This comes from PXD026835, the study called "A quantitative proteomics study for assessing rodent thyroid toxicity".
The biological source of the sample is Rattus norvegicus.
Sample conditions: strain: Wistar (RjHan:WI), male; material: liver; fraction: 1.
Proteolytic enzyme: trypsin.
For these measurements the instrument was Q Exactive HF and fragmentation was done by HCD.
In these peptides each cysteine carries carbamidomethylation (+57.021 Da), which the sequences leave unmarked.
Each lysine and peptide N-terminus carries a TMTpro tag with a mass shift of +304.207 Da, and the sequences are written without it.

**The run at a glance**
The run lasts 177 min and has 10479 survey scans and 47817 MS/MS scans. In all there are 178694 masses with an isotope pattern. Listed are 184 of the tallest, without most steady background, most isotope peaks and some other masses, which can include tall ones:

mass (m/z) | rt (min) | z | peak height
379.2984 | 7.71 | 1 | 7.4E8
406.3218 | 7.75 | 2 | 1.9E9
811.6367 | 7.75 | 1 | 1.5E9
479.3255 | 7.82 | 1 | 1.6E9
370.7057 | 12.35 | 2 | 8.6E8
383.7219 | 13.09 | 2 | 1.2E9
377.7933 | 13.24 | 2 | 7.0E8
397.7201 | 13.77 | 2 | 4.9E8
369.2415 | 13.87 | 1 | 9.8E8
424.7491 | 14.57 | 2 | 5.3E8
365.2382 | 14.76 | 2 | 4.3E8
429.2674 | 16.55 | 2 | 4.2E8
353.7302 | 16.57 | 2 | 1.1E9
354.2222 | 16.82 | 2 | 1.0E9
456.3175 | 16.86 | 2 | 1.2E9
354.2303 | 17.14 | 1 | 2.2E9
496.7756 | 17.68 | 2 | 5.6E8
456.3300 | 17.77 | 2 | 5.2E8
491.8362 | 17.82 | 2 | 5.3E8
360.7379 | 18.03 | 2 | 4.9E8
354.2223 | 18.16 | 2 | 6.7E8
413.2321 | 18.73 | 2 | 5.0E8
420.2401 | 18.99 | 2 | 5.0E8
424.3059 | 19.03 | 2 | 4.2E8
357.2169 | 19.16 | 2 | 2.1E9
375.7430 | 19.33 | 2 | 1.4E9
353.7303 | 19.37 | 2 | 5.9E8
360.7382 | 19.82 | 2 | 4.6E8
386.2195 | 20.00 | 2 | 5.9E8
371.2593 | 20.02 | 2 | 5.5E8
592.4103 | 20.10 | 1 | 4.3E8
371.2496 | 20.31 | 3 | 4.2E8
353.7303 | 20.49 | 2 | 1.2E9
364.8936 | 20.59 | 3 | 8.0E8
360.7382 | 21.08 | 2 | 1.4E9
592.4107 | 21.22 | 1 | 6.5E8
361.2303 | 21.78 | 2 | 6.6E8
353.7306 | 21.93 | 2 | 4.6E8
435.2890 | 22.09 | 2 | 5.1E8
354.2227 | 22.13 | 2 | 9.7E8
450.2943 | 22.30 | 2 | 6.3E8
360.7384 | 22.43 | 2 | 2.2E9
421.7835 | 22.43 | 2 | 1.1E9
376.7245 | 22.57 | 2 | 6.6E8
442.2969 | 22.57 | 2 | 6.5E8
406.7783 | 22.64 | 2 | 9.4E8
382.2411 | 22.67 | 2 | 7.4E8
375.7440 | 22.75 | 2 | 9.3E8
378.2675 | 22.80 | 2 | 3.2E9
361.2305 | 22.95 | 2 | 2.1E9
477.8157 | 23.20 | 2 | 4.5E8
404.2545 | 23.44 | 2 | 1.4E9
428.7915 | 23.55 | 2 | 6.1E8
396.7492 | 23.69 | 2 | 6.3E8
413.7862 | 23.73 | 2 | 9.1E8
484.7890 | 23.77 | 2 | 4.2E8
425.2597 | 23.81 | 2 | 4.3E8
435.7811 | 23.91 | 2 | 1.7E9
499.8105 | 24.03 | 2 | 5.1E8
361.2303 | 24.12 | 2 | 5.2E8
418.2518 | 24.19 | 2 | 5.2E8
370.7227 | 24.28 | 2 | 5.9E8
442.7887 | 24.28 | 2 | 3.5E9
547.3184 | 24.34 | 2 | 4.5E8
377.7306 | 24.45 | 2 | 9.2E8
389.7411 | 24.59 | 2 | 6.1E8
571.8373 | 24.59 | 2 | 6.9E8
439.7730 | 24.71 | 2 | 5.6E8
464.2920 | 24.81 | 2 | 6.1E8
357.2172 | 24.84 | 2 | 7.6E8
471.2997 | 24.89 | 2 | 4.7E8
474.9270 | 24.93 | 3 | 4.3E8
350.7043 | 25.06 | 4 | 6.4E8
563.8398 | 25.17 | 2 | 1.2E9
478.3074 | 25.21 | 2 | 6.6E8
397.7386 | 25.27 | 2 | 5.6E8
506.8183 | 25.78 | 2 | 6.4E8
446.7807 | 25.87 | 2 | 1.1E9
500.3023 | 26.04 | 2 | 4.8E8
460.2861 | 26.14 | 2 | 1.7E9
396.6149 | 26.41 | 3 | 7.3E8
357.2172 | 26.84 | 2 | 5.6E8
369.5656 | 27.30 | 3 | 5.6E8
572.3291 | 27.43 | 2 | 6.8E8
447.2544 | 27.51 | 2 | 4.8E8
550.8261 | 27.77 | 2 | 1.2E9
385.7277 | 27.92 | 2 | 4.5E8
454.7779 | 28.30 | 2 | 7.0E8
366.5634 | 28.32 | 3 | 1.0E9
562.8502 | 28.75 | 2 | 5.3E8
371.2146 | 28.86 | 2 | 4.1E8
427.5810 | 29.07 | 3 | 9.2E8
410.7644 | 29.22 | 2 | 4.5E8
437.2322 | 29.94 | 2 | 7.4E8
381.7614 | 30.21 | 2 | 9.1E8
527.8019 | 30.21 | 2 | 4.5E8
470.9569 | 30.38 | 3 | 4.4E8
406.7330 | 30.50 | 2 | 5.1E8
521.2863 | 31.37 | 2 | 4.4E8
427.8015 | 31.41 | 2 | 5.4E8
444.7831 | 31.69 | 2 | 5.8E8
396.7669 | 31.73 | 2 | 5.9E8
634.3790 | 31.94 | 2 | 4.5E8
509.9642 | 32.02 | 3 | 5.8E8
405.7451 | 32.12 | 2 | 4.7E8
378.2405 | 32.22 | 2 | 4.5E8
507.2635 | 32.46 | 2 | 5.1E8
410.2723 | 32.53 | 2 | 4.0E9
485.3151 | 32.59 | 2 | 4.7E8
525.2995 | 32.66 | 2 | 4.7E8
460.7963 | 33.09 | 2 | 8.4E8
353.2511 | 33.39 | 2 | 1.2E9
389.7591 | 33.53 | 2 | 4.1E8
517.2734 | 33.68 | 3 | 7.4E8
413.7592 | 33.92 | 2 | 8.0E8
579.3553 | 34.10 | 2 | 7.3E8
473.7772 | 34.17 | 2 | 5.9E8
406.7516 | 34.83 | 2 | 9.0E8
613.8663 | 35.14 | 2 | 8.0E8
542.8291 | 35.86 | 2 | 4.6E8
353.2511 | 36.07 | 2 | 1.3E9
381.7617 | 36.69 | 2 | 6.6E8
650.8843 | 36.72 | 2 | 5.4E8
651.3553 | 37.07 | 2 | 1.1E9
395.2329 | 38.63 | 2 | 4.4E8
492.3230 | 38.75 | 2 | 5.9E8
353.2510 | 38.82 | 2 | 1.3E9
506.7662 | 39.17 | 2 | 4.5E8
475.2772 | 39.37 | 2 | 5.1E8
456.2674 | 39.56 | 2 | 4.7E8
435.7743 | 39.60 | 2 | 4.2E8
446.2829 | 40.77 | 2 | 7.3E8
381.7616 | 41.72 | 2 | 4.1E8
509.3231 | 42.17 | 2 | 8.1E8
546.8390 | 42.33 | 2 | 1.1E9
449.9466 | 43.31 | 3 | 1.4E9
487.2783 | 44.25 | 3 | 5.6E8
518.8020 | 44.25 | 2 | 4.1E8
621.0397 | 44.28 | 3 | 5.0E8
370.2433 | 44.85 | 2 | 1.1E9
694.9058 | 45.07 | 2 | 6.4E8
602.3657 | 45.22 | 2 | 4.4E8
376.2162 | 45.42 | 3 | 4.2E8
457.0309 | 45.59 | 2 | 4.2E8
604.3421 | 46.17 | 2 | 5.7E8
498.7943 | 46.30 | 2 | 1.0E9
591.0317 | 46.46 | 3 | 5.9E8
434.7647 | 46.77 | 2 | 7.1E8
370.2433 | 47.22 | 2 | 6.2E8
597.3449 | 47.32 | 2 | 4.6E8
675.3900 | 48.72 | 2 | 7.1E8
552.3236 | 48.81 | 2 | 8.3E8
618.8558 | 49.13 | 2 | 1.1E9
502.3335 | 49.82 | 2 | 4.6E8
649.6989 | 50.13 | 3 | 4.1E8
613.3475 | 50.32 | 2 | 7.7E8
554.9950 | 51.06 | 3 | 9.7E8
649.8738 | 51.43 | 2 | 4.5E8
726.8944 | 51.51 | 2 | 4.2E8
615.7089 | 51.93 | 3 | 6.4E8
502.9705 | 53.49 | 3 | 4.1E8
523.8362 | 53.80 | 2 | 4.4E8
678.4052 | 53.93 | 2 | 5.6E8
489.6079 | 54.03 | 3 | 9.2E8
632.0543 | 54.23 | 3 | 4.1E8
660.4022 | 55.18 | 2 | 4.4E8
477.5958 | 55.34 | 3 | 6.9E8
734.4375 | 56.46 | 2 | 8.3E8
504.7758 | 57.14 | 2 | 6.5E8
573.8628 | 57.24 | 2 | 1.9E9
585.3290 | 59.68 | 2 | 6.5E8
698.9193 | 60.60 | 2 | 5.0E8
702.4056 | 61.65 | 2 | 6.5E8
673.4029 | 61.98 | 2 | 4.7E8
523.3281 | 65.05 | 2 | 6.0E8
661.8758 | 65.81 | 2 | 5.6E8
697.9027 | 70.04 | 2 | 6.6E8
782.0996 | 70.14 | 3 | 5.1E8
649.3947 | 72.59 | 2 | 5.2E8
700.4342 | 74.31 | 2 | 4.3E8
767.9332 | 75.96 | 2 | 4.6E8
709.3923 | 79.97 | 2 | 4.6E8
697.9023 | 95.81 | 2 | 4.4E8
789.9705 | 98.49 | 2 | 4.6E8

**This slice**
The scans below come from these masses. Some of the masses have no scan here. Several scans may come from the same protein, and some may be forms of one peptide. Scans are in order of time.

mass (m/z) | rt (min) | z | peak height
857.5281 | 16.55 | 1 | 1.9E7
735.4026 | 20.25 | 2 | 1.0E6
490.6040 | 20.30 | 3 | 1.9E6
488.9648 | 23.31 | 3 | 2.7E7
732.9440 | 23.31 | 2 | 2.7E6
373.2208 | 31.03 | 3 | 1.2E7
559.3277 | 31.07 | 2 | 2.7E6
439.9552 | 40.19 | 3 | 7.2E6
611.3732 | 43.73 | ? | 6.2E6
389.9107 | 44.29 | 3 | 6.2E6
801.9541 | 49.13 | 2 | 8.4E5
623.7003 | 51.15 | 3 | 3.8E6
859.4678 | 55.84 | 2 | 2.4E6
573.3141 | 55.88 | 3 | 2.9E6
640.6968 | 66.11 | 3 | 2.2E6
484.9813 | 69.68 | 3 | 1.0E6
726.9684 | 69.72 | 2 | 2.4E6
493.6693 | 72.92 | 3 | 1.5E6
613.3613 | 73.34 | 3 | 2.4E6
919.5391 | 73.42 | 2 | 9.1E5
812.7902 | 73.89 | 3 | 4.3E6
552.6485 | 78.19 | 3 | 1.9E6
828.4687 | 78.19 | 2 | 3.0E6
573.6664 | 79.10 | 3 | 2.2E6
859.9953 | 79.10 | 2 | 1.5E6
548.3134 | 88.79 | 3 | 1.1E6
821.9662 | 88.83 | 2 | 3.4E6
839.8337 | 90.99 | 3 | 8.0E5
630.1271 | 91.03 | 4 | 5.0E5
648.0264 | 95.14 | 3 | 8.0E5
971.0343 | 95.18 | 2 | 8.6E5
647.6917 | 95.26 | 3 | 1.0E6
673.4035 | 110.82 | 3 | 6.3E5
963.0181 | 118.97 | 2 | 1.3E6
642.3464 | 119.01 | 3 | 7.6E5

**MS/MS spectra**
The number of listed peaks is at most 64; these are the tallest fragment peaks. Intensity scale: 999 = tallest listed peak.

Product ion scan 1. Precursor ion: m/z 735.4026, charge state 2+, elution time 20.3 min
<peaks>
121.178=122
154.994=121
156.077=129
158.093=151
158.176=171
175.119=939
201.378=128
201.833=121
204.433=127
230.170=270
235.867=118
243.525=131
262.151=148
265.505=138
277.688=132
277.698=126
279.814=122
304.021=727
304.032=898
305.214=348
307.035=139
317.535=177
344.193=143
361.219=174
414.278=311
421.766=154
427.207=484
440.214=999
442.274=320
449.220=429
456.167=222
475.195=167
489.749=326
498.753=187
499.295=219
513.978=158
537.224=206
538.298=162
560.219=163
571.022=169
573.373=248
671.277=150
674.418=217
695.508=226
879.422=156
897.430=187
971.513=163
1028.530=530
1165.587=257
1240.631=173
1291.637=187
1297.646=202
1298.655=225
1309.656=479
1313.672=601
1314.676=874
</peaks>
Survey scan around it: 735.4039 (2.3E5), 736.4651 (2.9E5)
Top hit: HGCHTVIVSR
Confidence: high
From: Peroxisomal 2,4-dienoyl-CoA reductase [(3E)-enoyl-CoA-producing] (Decr2, Q9Z2M4)
Fragment assignments:
- 175.12: y1
- 262.15: y2
- 361.22: y3
- 573.37: y5
- 674.42: y6
- 971.51: y8
- 1028.53: y9
- 442.27: b1
- 499.30: b2
- 897.43: b5
- 449.22: b5++
- 498.75: b6++
- 158.09: y1-NH3
- 344.19: y3-NH3
- 879.42: b5-H2O
- 440.21: b5-H2O++
- 489.75: b6-H2O++
- 414.28: a1
- 456.17: GCHT internal
- 305.21: intact tag

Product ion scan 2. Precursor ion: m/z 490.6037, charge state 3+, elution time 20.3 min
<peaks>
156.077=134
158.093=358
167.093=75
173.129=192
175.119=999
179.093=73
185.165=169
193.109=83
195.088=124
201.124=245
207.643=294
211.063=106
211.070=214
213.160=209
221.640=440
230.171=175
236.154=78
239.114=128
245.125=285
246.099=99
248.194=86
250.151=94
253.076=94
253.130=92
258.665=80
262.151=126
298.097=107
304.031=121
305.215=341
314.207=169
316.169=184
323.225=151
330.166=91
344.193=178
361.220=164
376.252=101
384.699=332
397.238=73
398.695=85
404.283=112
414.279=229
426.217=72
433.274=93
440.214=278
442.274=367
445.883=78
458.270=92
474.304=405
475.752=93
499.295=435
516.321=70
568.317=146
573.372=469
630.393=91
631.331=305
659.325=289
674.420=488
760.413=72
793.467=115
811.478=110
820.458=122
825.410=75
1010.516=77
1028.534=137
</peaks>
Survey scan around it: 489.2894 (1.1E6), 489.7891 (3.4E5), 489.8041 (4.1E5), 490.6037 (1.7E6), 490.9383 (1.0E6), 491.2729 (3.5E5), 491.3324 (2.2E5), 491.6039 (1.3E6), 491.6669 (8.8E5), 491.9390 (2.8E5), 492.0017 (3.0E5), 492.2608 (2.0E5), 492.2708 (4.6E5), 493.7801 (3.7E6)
Same neutral mass as scan 1, in a different charge state and at about the same time. Shared peaks include scan 1's b1, b2, y1, y2, y3, y5, y6 and y9.
Top hit: HGCHTVIVSR
Confidence: high
From: Peroxisomal 2,4-dienoyl-CoA reductase [(3E)-enoyl-CoA-producing] (Decr2, Q9Z2M4)
Fragment assignments:
- 175.12: y1
- 262.15: y2
- 361.22: y3
- 474.30: y4
- 573.37: y5
- 674.42: y6
- 811.48: y7
- 1028.53: y9
- 442.27: b1
- 221.64: b1++
- 499.30: b2
- 250.15: b2++
- 659.33: b3
- 330.17: b3++
- 398.70: b4++
- 158.09: y1-NH3
- 245.13: y2-NH3
- 344.19: y3-NH3
- 793.47: y7-H2O
- 397.24: y7-H2O++
- 1010.52: y9-H2O
- 440.21: b5-H2O++
- 414.28: a1
- 631.33: a3
- 173.13: TV-CO internal
- 185.17: VI-CO internal
- 201.12: TV internal
- 213.16: VI internal
- 239.11: HT internal
- 298.10: CH internal
- 314.21: TVI internal
- 305.22: intact tag

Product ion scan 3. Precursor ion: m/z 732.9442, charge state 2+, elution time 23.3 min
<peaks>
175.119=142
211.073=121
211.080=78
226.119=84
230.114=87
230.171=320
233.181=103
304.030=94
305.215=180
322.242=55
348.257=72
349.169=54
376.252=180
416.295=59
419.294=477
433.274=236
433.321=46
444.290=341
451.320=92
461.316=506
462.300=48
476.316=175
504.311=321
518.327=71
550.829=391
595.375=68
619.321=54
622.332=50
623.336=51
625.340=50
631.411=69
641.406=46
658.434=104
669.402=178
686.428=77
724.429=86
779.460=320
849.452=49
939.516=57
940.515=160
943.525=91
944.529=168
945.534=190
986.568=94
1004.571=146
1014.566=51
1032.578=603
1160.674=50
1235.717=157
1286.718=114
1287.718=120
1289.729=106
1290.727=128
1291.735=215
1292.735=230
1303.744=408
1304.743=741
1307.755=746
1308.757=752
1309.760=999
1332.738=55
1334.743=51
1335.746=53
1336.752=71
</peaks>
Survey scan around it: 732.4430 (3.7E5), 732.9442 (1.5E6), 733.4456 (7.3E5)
Top hit: RPQPSGSK
Confidence: fairly high
From: Lon protease homolog, mitochondrial (Lonp1, Q924S5)
Fragment assignments:
- 451.32: y1
- 595.38: y3
- 779.46: y5
- 1004.57: y7
- 461.32: b1
- 686.43: b3
- 1014.57: b7
- 986.57: y7-H2O
- 669.40: b3-NH3
- 433.32: a1
- 658.43: a3
- 724.43: parent-NH3++
- 305.22: intact tag

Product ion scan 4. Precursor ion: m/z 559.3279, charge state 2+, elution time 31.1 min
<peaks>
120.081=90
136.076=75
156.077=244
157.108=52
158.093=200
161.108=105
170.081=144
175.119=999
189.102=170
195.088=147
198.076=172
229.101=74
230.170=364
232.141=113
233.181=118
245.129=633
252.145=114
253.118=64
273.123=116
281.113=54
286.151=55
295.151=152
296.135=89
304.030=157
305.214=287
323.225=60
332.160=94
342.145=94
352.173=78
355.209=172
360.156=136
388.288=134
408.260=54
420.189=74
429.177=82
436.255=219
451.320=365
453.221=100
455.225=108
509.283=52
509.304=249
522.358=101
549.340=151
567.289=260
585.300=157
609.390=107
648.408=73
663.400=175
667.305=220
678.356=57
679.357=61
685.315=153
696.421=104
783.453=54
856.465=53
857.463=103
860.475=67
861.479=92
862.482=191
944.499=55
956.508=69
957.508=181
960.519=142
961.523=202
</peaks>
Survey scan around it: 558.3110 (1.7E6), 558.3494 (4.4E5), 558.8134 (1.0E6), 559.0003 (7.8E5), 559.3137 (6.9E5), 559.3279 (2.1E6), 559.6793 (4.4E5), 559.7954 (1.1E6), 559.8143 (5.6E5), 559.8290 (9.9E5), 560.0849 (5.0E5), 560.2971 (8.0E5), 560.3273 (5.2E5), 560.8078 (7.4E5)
Top hit: MIVTGHR
Confidence: fairly high
From: Lon protease homolog, mitochondrial (Lonp1, Q924S5)
Fragment assignments:
- 175.12: y1
- 436.26: b1
- 549.34: b2
- 648.41: b3
- 157.11: y1-H2O
- 158.09: y1-NH3
- 295.15: y2-NH3
- 352.17: y3-NH3
- 453.22: y4-NH3
- 408.26: a1
- 296.14: TGH internal
- 305.21: intact tag

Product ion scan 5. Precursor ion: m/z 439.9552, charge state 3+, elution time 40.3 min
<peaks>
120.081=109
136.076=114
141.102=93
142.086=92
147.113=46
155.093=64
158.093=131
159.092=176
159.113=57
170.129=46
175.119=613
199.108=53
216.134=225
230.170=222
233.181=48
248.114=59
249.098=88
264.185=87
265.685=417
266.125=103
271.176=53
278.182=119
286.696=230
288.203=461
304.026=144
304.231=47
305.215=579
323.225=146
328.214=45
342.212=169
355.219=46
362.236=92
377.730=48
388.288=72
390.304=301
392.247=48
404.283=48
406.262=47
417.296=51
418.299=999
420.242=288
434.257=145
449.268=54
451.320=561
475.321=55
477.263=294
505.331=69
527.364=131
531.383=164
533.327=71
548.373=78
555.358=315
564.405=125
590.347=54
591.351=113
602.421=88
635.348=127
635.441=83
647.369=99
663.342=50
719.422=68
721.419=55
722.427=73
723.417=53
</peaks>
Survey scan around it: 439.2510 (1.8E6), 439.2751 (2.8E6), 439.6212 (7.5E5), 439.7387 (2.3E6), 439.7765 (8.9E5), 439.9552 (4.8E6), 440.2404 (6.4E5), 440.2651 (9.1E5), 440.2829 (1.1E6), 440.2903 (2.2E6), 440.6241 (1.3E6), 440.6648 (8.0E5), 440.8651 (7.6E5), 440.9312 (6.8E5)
Top hit: unidentified

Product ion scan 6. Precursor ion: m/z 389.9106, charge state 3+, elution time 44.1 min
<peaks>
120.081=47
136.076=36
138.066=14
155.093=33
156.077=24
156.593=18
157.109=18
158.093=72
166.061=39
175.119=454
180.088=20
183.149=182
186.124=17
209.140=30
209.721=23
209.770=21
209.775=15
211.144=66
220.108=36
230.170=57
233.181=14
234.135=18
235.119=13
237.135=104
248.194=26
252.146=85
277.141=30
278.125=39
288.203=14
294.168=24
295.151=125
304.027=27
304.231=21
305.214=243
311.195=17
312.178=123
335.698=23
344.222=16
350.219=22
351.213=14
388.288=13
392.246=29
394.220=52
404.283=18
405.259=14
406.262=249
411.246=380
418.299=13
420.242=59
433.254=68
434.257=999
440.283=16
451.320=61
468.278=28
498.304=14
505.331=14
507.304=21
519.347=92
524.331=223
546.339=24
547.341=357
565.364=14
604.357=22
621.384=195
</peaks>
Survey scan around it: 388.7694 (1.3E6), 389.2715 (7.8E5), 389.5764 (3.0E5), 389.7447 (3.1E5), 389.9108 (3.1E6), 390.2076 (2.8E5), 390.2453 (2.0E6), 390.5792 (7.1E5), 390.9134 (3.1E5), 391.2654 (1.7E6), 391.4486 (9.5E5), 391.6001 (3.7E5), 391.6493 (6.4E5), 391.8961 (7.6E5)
Top hit: EIPIVHR
Confidence: low
Close rivals: ELPIVHR (low)
Leucine and isoleucine cannot be told apart here.
From: Ig gamma-2A chain C region (Igg-2a, P20760) (or a close relative)
Fragment assignments (best match):
- 175.12: y1
- 312.18: y2
- 156.59: y2++
- 411.25: y3
- 524.33: y4
- 621.38: y5
- 311.20: y5++
- 434.26: b1
- 547.34: b2
- 157.11: y1-H2O
- 158.09: y1-NH3
- 294.17: y2-H2O
- 295.15: y2-NH3
- 394.22: y3-NH3
- 507.30: y4-NH3
- 604.36: y5-NH3
- 406.26: a1
- 519.35: a2
- 183.15: IP-CO internal
- 209.14: VH-CO internal
- 211.14: IP internal
- 237.14: VH internal
- 350.22: IVH internal
- 305.21: intact tag

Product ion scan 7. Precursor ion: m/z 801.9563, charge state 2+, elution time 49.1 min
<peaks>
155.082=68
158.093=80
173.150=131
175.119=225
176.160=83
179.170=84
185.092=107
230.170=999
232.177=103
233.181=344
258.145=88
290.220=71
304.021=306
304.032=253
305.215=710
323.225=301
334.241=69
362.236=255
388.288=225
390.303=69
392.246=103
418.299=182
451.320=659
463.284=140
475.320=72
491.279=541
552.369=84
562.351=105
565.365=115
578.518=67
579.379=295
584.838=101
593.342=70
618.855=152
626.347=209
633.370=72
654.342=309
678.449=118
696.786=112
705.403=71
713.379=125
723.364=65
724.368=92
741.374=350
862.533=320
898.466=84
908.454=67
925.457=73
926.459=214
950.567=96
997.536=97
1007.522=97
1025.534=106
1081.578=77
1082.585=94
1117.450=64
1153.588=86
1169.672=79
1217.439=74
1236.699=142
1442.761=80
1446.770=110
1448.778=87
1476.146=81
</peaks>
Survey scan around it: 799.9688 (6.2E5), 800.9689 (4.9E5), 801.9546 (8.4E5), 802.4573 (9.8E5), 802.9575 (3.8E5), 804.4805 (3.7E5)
Top hit: GEYSPSVQK
Confidence: high
From: Uricase (Uox, P09118)
Fragment assignments:
- 451.32: y1
- 579.38: y2
- 678.45: y3
- 862.53: y5
- 362.24: b1
- 491.28: b2
- 654.34: b3
- 741.37: b4
- 925.46: b6
- 562.35: y2-NH3
- 723.36: b4-H2O
- 334.24: a1
- 463.28: a2
- 626.35: a3
- 713.38: a4
- 305.22: intact tag

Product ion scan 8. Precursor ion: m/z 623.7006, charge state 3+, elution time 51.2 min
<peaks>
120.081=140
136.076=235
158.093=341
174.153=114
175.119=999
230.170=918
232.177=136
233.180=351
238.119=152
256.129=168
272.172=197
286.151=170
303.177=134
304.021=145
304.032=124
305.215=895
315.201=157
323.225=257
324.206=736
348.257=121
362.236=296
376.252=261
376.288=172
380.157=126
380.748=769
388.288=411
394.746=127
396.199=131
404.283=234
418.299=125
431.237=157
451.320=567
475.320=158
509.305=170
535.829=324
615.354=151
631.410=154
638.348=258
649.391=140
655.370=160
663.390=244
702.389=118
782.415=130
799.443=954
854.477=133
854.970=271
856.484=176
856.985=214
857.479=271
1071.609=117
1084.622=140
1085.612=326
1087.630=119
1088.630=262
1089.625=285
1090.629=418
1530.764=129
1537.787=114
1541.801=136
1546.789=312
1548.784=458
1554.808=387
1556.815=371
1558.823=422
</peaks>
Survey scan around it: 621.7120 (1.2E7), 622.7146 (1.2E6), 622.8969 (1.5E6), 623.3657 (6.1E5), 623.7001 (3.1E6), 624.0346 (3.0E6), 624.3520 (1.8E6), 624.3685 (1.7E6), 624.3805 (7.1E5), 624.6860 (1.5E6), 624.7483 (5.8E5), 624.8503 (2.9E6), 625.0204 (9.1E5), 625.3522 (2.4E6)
Top hit: GFEKPSAIQQR
Confidence: high
From: Eukaryotic initiation factor 4A-II (Eif4a2, Q5RKI1) (or a close relative)
Fragment assignments:
- 175.12: y1
- 303.18: y2
- 431.24: y3
- 615.35: y5
- 702.39: y6
- 799.44: y7
- 362.24: b1
- 509.31: b2
- 638.35: b3
- 535.83: b4++
- 663.39: b7++
- 158.09: y1-NH3
- 286.15: y2-NH3
- 782.42: y7-NH3
- 238.12: PSA-H2O internal
- 256.13: PSA internal
- 120.08: imm. F
- 305.22: intact tag

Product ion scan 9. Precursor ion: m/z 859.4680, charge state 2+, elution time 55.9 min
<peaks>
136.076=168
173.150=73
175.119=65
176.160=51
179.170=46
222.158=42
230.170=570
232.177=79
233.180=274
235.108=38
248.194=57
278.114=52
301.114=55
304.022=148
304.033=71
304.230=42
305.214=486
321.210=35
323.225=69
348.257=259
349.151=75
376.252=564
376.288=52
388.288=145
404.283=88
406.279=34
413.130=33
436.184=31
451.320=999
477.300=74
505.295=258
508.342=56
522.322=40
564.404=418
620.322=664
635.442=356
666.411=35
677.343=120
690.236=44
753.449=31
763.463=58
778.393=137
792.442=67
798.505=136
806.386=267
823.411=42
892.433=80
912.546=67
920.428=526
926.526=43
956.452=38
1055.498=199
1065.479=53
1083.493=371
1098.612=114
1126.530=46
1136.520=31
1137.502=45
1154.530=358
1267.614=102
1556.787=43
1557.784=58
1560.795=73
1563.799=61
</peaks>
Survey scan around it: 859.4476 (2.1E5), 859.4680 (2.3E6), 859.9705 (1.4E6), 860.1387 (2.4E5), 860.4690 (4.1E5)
Top hit: AEDGENYAIK
Confidence: high
From: Tubulin-specific chaperone A (Tbca, Q6PEC1)
Fragment assignments:
- 451.32: y1
- 564.40: y2
- 635.44: y3
- 798.51: y4
- 912.55: y5
- 1098.61: y7
- 376.25: b1
- 505.30: b2
- 620.32: b3
- 677.34: b4
- 806.39: b5
- 920.43: b6
- 1083.49: b7
- 1154.53: b8
- 1267.61: b9
- 1065.48: b7-H2O
- 1136.52: b8-H2O
- 1137.50: b8-NH3
- 348.26: a1
- 477.30: a2
- 778.39: a5
- 892.43: a6
- 1055.50: a7
- 1126.53: a8
- 235.11: YA internal
- 278.11: NY internal
- 301.11: GEN internal
- 349.15: NYA internal
- 136.08: imm. Y
- 305.21: intact tag

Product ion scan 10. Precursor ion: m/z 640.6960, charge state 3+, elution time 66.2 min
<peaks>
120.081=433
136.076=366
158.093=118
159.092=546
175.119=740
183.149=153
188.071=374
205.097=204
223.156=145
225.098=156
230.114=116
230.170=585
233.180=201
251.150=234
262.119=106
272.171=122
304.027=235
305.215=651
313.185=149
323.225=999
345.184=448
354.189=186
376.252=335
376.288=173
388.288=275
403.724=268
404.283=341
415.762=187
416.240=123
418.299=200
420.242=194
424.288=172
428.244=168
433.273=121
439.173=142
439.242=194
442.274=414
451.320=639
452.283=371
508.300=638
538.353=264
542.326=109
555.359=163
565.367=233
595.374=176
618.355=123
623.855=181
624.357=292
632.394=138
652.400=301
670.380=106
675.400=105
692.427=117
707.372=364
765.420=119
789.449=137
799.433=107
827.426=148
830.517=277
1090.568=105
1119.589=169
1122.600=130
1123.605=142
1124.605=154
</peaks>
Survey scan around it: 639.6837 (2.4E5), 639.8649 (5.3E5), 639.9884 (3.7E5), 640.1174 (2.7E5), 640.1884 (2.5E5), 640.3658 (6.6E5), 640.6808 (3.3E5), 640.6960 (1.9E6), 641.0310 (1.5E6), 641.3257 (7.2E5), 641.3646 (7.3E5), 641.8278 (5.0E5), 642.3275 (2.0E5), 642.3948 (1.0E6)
Top hit: not identified

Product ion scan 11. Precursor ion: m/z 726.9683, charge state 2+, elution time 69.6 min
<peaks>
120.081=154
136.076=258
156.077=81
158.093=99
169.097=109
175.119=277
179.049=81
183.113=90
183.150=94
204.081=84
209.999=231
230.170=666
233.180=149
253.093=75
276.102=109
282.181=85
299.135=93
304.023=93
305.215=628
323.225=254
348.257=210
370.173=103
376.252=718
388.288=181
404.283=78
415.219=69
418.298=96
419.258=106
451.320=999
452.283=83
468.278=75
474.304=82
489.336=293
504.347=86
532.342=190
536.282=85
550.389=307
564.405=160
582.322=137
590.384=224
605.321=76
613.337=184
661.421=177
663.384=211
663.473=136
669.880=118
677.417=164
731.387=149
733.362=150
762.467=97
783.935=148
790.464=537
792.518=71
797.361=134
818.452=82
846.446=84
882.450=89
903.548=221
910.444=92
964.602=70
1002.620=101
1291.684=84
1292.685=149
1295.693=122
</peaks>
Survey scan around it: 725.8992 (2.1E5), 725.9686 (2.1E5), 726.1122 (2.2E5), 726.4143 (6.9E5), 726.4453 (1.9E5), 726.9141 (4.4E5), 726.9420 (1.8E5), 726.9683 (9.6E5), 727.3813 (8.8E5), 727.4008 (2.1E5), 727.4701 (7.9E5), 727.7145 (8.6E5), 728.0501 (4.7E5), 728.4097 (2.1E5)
Top hit: ALTAEIVK
Confidence: high
From: Lon protease homolog, mitochondrial (Lonp1, Q924S5)
Fragment assignments:
- 451.32: y1
- 550.39: y2
- 663.47: y3
- 792.52: y4
- 964.60: y6
- 376.25: b1
- 489.34: b2
- 590.38: b3
- 661.42: b4
- 790.46: b5
- 903.55: b6
- 1002.62: b7
- 348.26: a1
- 762.47: a5
- 415.22: LTAE internal
- 305.22: intact tag

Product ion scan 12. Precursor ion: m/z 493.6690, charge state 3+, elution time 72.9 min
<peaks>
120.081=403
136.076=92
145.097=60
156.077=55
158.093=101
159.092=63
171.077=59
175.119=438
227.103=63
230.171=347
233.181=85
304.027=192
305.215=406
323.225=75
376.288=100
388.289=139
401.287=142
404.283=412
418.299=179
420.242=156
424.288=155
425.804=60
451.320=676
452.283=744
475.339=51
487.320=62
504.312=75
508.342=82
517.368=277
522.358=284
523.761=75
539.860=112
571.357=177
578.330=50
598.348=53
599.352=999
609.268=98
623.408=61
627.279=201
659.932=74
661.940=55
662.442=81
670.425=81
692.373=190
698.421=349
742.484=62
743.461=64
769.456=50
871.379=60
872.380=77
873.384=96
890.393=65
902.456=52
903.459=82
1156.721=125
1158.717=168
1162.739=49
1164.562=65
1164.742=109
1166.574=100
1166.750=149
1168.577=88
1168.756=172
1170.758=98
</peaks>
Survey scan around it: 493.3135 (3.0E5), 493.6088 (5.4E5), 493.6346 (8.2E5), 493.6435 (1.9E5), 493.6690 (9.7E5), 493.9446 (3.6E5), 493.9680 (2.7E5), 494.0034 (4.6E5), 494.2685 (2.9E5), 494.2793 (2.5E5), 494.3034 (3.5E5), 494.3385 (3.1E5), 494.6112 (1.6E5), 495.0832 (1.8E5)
Top hit: KLVELLR
Confidence: low
From: Lon protease homolog, mitochondrial (Lonp1, Q924S5) (or a close relative), if the peptide is right
Fragment assignments:
- 175.12: y1
- 401.29: y3
- 742.48: y6
- 425.80: b2++
- 475.34: b3++
- 539.86: b4++
- 158.09: y1-NH3
- 305.22: intact tag

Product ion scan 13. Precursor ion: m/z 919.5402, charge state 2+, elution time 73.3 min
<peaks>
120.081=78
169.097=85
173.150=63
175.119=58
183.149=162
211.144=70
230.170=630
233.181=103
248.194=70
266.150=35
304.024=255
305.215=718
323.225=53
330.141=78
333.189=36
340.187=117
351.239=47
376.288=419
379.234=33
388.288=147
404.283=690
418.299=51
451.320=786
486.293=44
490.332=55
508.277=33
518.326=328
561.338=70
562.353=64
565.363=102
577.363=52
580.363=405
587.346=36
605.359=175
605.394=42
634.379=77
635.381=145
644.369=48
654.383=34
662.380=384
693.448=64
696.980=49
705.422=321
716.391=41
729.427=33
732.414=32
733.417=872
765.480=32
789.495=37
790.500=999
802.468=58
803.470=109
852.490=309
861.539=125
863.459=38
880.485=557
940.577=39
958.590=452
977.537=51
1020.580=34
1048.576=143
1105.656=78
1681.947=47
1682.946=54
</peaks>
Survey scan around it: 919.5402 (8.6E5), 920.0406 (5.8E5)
Top hit: VNSGAFPAPIEK
Confidence: high
From: Ig gamma-2A chain C region (Igg-2a, P20760)
Fragment assignments:
- 451.32: y1
- 580.36: y2
- 693.45: y3
- 790.50: y4
- 861.54: y5
- 958.59: y6
- 1105.66: y7
- 404.28: b1
- 518.33: b2
- 605.36: b3
- 662.38: b4
- 733.42: b5
- 880.49: b6
- 977.54: b7
- 1048.58: b8
- 562.35: y2-H2O
- 940.58: y6-H2O
- 587.35: b3-H2O
- 644.37: b4-H2O
- 716.39: b5-NH3
- 863.46: b6-NH3
- 376.29: a1
- 490.33: a2
- 577.36: a3
- 705.42: a5
- 852.49: a6
- 1020.58: a8
- 169.10: PA internal
- 183.15: PI-CO internal
- 211.14: PI internal
- 266.15: PAP internal
- 330.14: NSGA internal
- 340.19: PIE internal
- 379.23: PAPI internal
- 508.28: PAPIE internal
- 120.08: imm. F
- 305.22: intact tag

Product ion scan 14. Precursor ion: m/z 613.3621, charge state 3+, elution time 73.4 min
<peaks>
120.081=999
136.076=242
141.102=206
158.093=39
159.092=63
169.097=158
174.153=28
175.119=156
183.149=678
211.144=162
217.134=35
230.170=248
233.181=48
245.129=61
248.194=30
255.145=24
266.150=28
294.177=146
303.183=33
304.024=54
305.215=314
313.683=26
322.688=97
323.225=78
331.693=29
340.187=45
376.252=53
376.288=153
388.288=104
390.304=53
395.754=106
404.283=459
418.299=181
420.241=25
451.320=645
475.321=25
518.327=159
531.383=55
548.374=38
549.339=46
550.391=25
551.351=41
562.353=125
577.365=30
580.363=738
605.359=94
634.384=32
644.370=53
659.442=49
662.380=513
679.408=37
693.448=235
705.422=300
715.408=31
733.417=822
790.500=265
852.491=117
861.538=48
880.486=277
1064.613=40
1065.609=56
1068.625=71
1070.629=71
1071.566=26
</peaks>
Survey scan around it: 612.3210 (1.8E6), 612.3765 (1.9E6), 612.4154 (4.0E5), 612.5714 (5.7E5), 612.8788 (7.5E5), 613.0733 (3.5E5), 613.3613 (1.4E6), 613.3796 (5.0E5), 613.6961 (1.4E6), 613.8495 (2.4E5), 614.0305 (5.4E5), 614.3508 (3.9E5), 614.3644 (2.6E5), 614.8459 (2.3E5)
The same neutral mass as scan 13, in a different charge state and at about the same time. The peaks in common include scan 13's b4, b5, b6, y1, y2, y3, y4 and y5.
Top hit: VNSGAFPAPIEK
Confidence: high
From: Ig gamma-2A chain C region (Igg-2a, P20760)
Fragment assignments:
- 451.32: y1
- 580.36: y2
- 693.45: y3
- 790.50: y4
- 395.75: y4++
- 861.54: y5
- 404.28: b1
- 518.33: b2
- 605.36: b3
- 662.38: b4
- 733.42: b5
- 880.49: b6
- 562.35: y2-H2O
- 644.37: b4-H2O
- 715.41: b5-H2O
- 376.29: a1
- 577.37: a3
- 634.38: a4
- 705.42: a5
- 852.49: a6
- 141.10: PA-CO internal
- 169.10: PA internal
- 183.15: PI-CO internal
- 211.14: PI internal
- 217.13: FP-CO internal
- 245.13: FP internal
- 266.15: PAP internal
- 340.19: PIE internal
- 120.08: imm. F
- 305.22: intact tag

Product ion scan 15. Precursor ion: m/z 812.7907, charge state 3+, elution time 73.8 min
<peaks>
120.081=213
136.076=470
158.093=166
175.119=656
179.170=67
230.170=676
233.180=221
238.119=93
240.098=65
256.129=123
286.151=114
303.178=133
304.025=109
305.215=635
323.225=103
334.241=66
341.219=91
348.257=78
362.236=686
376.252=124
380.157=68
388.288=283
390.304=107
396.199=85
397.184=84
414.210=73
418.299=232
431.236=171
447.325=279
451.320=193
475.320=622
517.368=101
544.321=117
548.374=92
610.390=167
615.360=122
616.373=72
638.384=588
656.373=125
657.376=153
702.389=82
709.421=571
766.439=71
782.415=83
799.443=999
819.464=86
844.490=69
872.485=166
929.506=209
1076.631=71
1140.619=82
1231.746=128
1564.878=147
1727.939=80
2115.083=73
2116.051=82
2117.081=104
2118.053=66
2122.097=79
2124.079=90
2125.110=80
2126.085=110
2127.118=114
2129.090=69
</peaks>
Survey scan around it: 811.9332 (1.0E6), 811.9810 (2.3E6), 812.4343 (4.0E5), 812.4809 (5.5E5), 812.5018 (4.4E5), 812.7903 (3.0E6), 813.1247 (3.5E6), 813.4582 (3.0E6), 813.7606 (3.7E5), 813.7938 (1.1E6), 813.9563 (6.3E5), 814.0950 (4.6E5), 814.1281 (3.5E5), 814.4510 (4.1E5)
Against scan 8, the neutral mass is about 567.27 Da heavier. The peaks in common include scan 8's b1, y1, y2, y3, y5, y6 and y7. Moved by the same mass, divided by the ion's charge: that scan's b4++ to 819.46 (b9++ here).
Top hit: GIYAYGFEKPSAIQQR
Confidence: high
From: Eukaryotic initiation factor 4A-II (Eif4a2, Q5RKI1) (or a close relative)
Fragment assignments:
- 175.12: y1
- 303.18: y2
- 431.24: y3
- 544.32: y4
- 615.36: y5
- 702.39: y6
- 799.44: y7
- 1231.75: y8
- 616.37: y8++
- 1564.88: y11
- 1727.94: y12
- 362.24: b1
- 475.32: b2
- 638.38: b3
- 709.42: b4
- 872.49: b5
- 929.51: b6
- 819.46: b9++
- 158.09: y1-NH3
- 286.15: y2-NH3
- 414.21: y3-NH3
- 782.42: y7-NH3
- 334.24: a1
- 447.33: a2
- 610.39: a3
- 844.49: a5
- 238.12: PSA-H2O internal
- 256.13: PSA internal
- 766.44: GFEK internal
- 120.08: imm. F
- 136.08: imm. Y
- 305.22: intact tag

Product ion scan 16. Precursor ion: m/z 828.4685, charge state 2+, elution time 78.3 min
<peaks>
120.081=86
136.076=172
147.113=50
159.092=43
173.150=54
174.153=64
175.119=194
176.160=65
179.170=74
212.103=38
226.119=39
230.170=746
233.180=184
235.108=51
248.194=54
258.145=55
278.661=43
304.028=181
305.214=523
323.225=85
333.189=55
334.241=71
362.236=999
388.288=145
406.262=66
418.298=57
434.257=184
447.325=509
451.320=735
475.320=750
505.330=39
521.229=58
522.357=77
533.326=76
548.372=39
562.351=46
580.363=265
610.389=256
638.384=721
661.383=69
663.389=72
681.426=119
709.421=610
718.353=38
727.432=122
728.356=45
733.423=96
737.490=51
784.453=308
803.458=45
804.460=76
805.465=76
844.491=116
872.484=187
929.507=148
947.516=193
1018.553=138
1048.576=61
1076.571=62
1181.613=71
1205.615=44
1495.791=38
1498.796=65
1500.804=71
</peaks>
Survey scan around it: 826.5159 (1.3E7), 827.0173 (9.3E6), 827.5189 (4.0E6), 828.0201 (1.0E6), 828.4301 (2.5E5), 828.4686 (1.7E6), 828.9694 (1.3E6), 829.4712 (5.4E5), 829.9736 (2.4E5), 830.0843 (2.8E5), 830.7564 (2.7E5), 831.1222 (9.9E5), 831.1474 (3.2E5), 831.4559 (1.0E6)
Relative to scan 15, this peptide measures about 780.43 Da lighter. The peaks in common include scan 15's b1, b2, b3, b4, b5 and b6. Shifted by that mass: that scan's y8 to 451.32 (y1 here), y11 to 784.45 (y4 here), y12 to 947.52 (y5 here).
Top hit: GIYAYGFEK
Confidence: high
From: Eukaryotic initiation factor 4A-II (Eif4a2, Q5RKI1) (or a close relative)
Fragment assignments:
- 451.32: y1
- 580.36: y2
- 727.43: y3
- 784.45: y4
- 947.52: y5
- 1018.55: y6
- 1181.61: y7
- 362.24: b1
- 475.32: b2
- 638.38: b3
- 709.42: b4
- 872.48: b5
- 929.51: b6
- 1076.57: b7
- 1205.62: b8
- 562.35: y2-H2O
- 334.24: a1
- 447.33: a2
- 610.39: a3
- 681.43: a4
- 844.49: a5
- 1048.58: a7
- 235.11: YA internal
- 120.08: imm. F
- 136.08: imm. Y
- 305.21: intact tag

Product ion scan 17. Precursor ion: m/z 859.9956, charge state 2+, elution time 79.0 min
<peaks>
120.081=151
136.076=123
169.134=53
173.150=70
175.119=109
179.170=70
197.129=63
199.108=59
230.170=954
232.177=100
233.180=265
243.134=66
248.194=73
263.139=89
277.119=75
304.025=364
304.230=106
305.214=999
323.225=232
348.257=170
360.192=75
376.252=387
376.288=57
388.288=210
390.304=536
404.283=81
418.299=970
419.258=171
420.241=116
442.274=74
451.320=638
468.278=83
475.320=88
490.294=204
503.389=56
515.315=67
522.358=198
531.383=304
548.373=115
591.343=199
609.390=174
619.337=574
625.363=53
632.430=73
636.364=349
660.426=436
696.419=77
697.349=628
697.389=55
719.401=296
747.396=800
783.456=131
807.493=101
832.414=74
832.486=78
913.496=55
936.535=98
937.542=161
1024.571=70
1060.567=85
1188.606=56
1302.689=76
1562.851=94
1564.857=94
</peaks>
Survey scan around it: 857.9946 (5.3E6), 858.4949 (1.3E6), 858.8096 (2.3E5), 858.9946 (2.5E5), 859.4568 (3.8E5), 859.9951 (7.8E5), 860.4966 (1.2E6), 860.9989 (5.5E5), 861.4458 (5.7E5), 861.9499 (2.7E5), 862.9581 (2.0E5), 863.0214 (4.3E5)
Top hit: LLEFESSSAK
Confidence: high
From: Peroxisomal 2,4-dienoyl-CoA reductase [(3E)-enoyl-CoA-producing] (Decr2, Q9Z2M4)
Fragment assignments:
- 451.32: y1
- 522.36: y2
- 609.39: y3
- 696.42: y4
- 783.46: y5
- 1188.61: y8
- 418.30: b1
- 531.38: b2
- 660.43: b3
- 807.49: b4
- 936.54: b5
- 390.30: a1
- 503.39: a2
- 632.43: a3
- 120.08: imm. F
- 305.21: intact tag

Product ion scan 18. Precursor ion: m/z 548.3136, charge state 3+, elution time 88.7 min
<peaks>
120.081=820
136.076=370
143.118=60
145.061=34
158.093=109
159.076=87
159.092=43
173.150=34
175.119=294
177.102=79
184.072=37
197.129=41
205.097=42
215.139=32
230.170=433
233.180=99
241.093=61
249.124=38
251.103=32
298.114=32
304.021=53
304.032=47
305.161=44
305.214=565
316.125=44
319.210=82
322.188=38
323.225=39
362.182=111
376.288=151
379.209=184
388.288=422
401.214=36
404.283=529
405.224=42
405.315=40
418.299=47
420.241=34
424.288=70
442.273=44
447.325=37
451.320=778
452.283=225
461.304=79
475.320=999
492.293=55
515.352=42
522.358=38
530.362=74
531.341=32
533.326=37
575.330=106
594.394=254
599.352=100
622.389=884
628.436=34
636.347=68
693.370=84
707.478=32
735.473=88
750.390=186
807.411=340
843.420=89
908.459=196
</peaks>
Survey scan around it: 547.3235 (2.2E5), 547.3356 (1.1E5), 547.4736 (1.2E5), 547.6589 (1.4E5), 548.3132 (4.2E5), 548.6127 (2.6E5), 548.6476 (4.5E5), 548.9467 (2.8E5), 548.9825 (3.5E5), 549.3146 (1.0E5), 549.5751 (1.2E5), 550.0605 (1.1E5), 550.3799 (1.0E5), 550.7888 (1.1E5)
Top hit: VAFITGGGSGIGFR
Confidence: high
From: Peroxisomal 2,4-dienoyl-CoA reductase [(3E)-enoyl-CoA-producing] (Decr2, Q9Z2M4)
Fragment assignments:
- 175.12: y1
- 322.19: y2
- 379.21: y3
- 492.29: y4
- 636.35: y6
- 693.37: y7
- 750.39: y8
- 807.41: y9
- 908.46: y10
- 404.28: b1
- 475.32: b2
- 622.39: b3
- 735.47: b4
- 158.09: y1-NH3
- 305.16: y2-NH3
- 362.18: y3-NH3
- 376.29: a1
- 447.33: a2
- 594.39: a3
- 707.48: a4
- 145.06: GS internal
- 159.08: TG internal
- 177.10: GF-CO internal
- 197.13: IT-H2O internal
- 205.10: GF internal
- 215.14: IT internal
- 120.08: imm. F
- 305.21: intact tag

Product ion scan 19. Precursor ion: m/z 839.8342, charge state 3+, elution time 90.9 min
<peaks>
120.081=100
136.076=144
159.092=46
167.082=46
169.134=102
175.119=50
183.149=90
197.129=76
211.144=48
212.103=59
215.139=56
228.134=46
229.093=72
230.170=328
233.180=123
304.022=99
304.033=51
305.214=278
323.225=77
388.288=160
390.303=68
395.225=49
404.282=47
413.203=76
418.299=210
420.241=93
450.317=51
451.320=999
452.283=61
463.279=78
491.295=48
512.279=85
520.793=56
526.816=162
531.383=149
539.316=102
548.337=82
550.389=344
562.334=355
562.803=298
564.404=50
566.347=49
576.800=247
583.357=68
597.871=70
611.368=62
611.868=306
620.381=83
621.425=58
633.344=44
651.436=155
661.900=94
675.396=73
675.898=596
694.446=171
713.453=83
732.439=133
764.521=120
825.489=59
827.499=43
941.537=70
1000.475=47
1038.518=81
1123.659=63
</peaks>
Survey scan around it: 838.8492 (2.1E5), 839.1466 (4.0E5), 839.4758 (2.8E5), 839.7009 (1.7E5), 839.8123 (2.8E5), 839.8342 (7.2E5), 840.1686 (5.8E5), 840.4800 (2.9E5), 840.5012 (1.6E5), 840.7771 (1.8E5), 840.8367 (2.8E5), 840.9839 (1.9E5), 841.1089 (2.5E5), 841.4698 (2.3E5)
Top hit: DKEAAVQLINNYVK
Confidence: high
From: Serpin family A member 4 (Serpina4, A0ABK0LIE8)
Fragment assignments:
- 451.32: y1
- 550.39: y2
- 713.45: y3
- 827.50: y4
- 941.54: y5
- 420.24: b1
- 491.30: b3++
- 526.82: b4++
- 1123.66: b5
- 562.33: b5++
- 611.87: b6++
- 675.90: b7++
- 732.44: b8++
- 228.13: VQ internal
- 229.09: NN internal
- 136.08: imm. Y
- 305.21: intact tag

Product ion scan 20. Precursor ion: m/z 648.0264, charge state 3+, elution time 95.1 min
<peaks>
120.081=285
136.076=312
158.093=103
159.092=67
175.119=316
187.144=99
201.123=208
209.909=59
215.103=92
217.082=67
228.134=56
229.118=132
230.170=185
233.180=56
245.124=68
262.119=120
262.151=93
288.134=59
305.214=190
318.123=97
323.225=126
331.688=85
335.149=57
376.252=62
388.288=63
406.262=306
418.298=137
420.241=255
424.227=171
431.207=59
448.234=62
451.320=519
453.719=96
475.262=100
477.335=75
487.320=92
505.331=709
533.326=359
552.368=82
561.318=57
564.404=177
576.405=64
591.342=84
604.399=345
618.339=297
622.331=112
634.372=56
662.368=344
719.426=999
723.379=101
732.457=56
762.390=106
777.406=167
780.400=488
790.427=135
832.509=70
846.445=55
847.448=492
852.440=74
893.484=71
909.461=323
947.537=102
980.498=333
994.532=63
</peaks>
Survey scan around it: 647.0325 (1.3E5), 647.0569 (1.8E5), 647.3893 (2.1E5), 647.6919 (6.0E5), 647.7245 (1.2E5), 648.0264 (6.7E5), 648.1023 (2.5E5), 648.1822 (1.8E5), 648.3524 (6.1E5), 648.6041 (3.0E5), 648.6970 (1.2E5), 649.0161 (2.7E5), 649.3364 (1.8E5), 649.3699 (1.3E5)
Top hit: TVVDIDTLGTFNVSR at M+1
Confidence: high
From: Peroxisomal 2,4-dienoyl-CoA reductase [(3E)-enoyl-CoA-producing] (Decr2, Q9Z2M4)
Fragment assignments:
- 175.12: y1
- 262.15: y2
- 475.26: y4
- 622.33: y5
- 723.38: y6
- 780.40: y7
- 893.48: y8
- 994.53: y9
- 406.26: b1
- 505.33: b2
- 604.40: b3
- 719.43: b4
- 832.51: b5
- 947.54: b6
- 158.09: y1-NH3
- 245.12: y2-NH3
- 762.39: y7-H2O
- 487.32: b2-H2O
- 477.34: a2
- 576.41: a3
- 201.12: DI-CO internal
- 215.10: VD internal
- 217.08: DT internal
- 229.12: DI internal
- 262.12: FN internal
- 120.08: imm. F
- 305.21: intact tag

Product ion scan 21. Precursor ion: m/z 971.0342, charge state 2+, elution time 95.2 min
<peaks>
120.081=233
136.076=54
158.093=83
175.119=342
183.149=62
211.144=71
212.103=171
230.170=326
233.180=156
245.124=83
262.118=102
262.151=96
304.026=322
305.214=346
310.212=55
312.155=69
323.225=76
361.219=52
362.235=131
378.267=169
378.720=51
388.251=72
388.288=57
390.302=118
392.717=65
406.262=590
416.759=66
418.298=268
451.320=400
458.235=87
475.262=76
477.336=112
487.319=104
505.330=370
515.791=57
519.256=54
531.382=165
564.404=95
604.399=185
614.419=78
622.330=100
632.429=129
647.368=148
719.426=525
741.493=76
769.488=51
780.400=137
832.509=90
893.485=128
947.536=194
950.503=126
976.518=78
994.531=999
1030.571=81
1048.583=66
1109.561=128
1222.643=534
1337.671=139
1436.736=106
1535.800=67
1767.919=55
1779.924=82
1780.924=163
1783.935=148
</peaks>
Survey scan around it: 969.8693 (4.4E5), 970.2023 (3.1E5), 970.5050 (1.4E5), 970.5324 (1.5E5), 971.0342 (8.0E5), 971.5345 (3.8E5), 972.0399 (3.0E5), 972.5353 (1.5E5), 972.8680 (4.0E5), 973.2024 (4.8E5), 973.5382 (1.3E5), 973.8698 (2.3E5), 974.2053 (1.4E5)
Top hit: TVVDIDTLGTFNVSR
Confidence: high
From: Peroxisomal 2,4-dienoyl-CoA reductase [(3E)-enoyl-CoA-producing] (Decr2, Q9Z2M4)
Fragment assignments:
- 175.12: y1
- 262.15: y2
- 361.22: y3
- 475.26: y4
- 622.33: y5
- 780.40: y7
- 893.49: y8
- 994.53: y9
- 1109.56: y10
- 1222.64: y11
- 1337.67: y12
- 1436.74: y13
- 1535.80: y14
- 406.26: b1
- 505.33: b2
- 604.40: b3
- 719.43: b4
- 832.51: b5
- 947.54: b6
- 1048.58: b7
- 158.09: y1-NH3
- 245.12: y2-NH3
- 458.24: y4-NH3
- 976.52: y9-H2O
- 487.32: b2-H2O
- 1030.57: b7-H2O
- 378.27: a1
- 477.34: a2
- 262.12: FN internal
- 120.08: imm. F
- 305.21: intact tag

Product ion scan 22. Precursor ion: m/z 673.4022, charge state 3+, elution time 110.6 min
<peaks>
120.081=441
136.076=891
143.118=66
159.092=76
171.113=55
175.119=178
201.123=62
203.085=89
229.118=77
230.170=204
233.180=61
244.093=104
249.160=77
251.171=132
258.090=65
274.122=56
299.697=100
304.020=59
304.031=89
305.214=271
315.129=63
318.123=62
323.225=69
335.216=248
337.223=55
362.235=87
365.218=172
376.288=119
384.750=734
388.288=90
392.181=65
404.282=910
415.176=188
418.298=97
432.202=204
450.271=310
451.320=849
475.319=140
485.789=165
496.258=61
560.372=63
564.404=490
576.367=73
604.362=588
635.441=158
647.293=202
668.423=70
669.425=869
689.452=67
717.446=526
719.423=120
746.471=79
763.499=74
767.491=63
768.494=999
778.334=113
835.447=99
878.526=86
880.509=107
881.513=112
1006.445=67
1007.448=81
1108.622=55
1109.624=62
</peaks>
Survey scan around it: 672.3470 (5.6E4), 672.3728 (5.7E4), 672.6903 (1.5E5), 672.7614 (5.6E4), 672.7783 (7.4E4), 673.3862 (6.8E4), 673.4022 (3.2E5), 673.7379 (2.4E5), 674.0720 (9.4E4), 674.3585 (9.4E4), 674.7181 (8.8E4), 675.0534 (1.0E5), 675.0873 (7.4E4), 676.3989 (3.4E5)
Top hit: VPPAVMAAVDQALK
Confidence: high
From: Peroxisomal 2,4-dienoyl-CoA reductase [(3E)-enoyl-CoA-producing] (Decr2, Q9Z2M4)
Fragment assignments:
- 451.32: y1
- 564.40: y2
- 635.44: y3
- 763.50: y4
- 878.53: y5
- 404.28: b1
- 669.43: b4
- 768.49: b5
- 746.47: y4-NH3
- 376.29: a1
- 274.12: MAA internal
- 315.13: DQA internal
- 365.22: PPAV internal
- 496.26: PPAVM internal
- 305.21: intact tag

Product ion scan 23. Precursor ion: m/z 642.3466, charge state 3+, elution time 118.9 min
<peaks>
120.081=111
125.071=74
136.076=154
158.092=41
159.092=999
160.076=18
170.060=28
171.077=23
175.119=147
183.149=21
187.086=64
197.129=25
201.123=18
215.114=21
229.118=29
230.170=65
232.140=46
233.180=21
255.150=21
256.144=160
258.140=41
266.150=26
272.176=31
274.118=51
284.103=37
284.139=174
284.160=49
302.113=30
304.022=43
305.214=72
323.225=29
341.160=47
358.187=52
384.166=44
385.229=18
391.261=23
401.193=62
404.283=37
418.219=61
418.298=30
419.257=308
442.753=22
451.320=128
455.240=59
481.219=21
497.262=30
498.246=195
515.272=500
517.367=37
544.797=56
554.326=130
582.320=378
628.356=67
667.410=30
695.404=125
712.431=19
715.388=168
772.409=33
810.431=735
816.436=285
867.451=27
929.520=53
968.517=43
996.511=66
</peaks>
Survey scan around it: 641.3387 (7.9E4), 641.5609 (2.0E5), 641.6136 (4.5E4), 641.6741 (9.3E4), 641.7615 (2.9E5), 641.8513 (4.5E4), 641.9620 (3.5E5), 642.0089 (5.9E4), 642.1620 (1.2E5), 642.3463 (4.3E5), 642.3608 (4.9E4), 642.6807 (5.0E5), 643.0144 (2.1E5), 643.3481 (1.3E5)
Top hit: NYLDWLTSIPWGR
Confidence: high
From: Lon protease homolog, mitochondrial (Lonp1, Q924S5)
Fragment assignments:
- 175.12: y1
- 232.14: y2
- 418.22: y3
- 515.27: y4
- 258.14: y4++
- 628.36: y5
- 715.39: y6
- 816.44: y7
- 929.52: y8
- 419.26: b1
- 582.32: b2
- 695.40: b3
- 810.43: b4
- 996.51: b5
- 158.09: y1-NH3
- 215.11: y2-NH3
- 401.19: y3-NH3
- 497.26: y4-H2O
- 498.25: y4-NH3
- 391.26: a1
- 554.33: a2
- 667.41: a3
- 968.52: a5
- 201.12: SI internal
- 229.12: LD internal
- 256.14: PW-CO internal
- 274.12: DW-CO internal
- 284.14: PW internal
- 302.11: DW internal
- 341.16: PWG internal
- 136.08: imm. Y
- 159.09: imm. W
- 305.21: intact tag

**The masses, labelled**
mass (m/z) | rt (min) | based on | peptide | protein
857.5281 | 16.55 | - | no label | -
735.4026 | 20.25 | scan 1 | HGCHTVIVSR | Decr2
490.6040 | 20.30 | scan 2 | HGCHTVIVSR | Decr2
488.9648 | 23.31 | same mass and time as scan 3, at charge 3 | RPQPSGSK | Lonp1
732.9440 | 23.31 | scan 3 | RPQPSGSK | Lonp1
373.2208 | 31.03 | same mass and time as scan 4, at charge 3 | MIVTGHR | Lonp1
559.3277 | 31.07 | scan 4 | MIVTGHR | Lonp1
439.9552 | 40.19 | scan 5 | no label | -
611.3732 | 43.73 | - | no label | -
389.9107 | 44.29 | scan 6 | EIPIVHR (I or L uncertain) | Igg-2a (or a close relative)
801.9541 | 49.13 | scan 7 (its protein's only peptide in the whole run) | GEYSPSVQK | Uox (rests on one peptide)
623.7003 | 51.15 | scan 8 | GFEKPSAIQQR | Eif4a2 (or a close relative)
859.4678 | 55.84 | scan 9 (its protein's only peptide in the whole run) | AEDGENYAIK | Tbca (rests on one peptide)
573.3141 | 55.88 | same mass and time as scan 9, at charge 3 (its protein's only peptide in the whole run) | AEDGENYAIK | Tbca (rests on one peptide)
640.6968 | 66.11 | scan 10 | no label | -
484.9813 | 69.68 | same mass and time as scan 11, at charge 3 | ALTAEIVK | Lonp1
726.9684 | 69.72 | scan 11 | ALTAEIVK | Lonp1
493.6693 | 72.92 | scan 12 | KLVELLR (uncertain) | Lonp1 (or a close relative), if the peptide is right
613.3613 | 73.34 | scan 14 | VNSGAFPAPIEK | Igg-2a
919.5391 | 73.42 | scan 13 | VNSGAFPAPIEK | Igg-2a
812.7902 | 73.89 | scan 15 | GIYAYGFEKPSAIQQR | Eif4a2 (or a close relative)
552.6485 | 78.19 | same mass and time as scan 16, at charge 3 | GIYAYGFEK | Eif4a2 (or a close relative)
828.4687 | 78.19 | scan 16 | GIYAYGFEK | Eif4a2 (or a close relative)
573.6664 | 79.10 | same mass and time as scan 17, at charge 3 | LLEFESSSAK | Decr2
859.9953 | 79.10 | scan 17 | LLEFESSSAK | Decr2
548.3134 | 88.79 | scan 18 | VAFITGGGSGIGFR | Decr2
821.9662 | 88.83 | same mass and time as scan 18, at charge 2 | VAFITGGGSGIGFR | Decr2
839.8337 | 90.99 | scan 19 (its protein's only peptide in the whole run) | DKEAAVQLINNYVK | Serpina4 (rests on one peptide)
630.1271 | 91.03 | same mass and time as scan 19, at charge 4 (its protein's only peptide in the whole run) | DKEAAVQLINNYVK | Serpina4 (rests on one peptide)
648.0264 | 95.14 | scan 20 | TVVDIDTLGTFNVSR at M+1 | Decr2
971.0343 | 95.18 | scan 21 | TVVDIDTLGTFNVSR | Decr2
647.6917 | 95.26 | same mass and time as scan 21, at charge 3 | TVVDIDTLGTFNVSR | Decr2
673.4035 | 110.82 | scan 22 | VPPAVMAAVDQALK | Decr2
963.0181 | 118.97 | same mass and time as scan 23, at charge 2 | NYLDWLTSIPWGR | Lonp1
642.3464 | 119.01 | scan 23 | NYLDWLTSIPWGR | Lonp1

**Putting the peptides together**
- Scans 1, 2, 17, 18, 20, 21 and 22: 5 peptides of Peroxisomal 2,4-dienoyl-CoA reductase [(3E)-enoyl-CoA-producing] (Decr2, Q9Z2M4). These scans cover residues 30-43, 51-60, 89-102, 132-146 and 282-291 of its 292 residues.
- Scans 3, 4, 11 and 23: 4 peptides of Lon protease homolog, mitochondrial (Lonp1, Q924S5). These scans cover residues 194-200, 281-288, 450-462 and 776-783 of its 950 residues. Scan 12 may belong here too.
- Scans 6, 13 and 14: 2 peptides of Ig gamma-2A chain C region (Igg-2a, P20760). These scans cover residues 180-186 and 198-209 of its 322 residues. 1 of the peptides could also come from a close relative.
- Scans 8, 15 and 16: 3 peptides of Eukaryotic initiation factor 4A-II (Eif4a2, Q5RKI1). These scans cover residues 47-62 of its 407 residues. Each could also come from a close relative.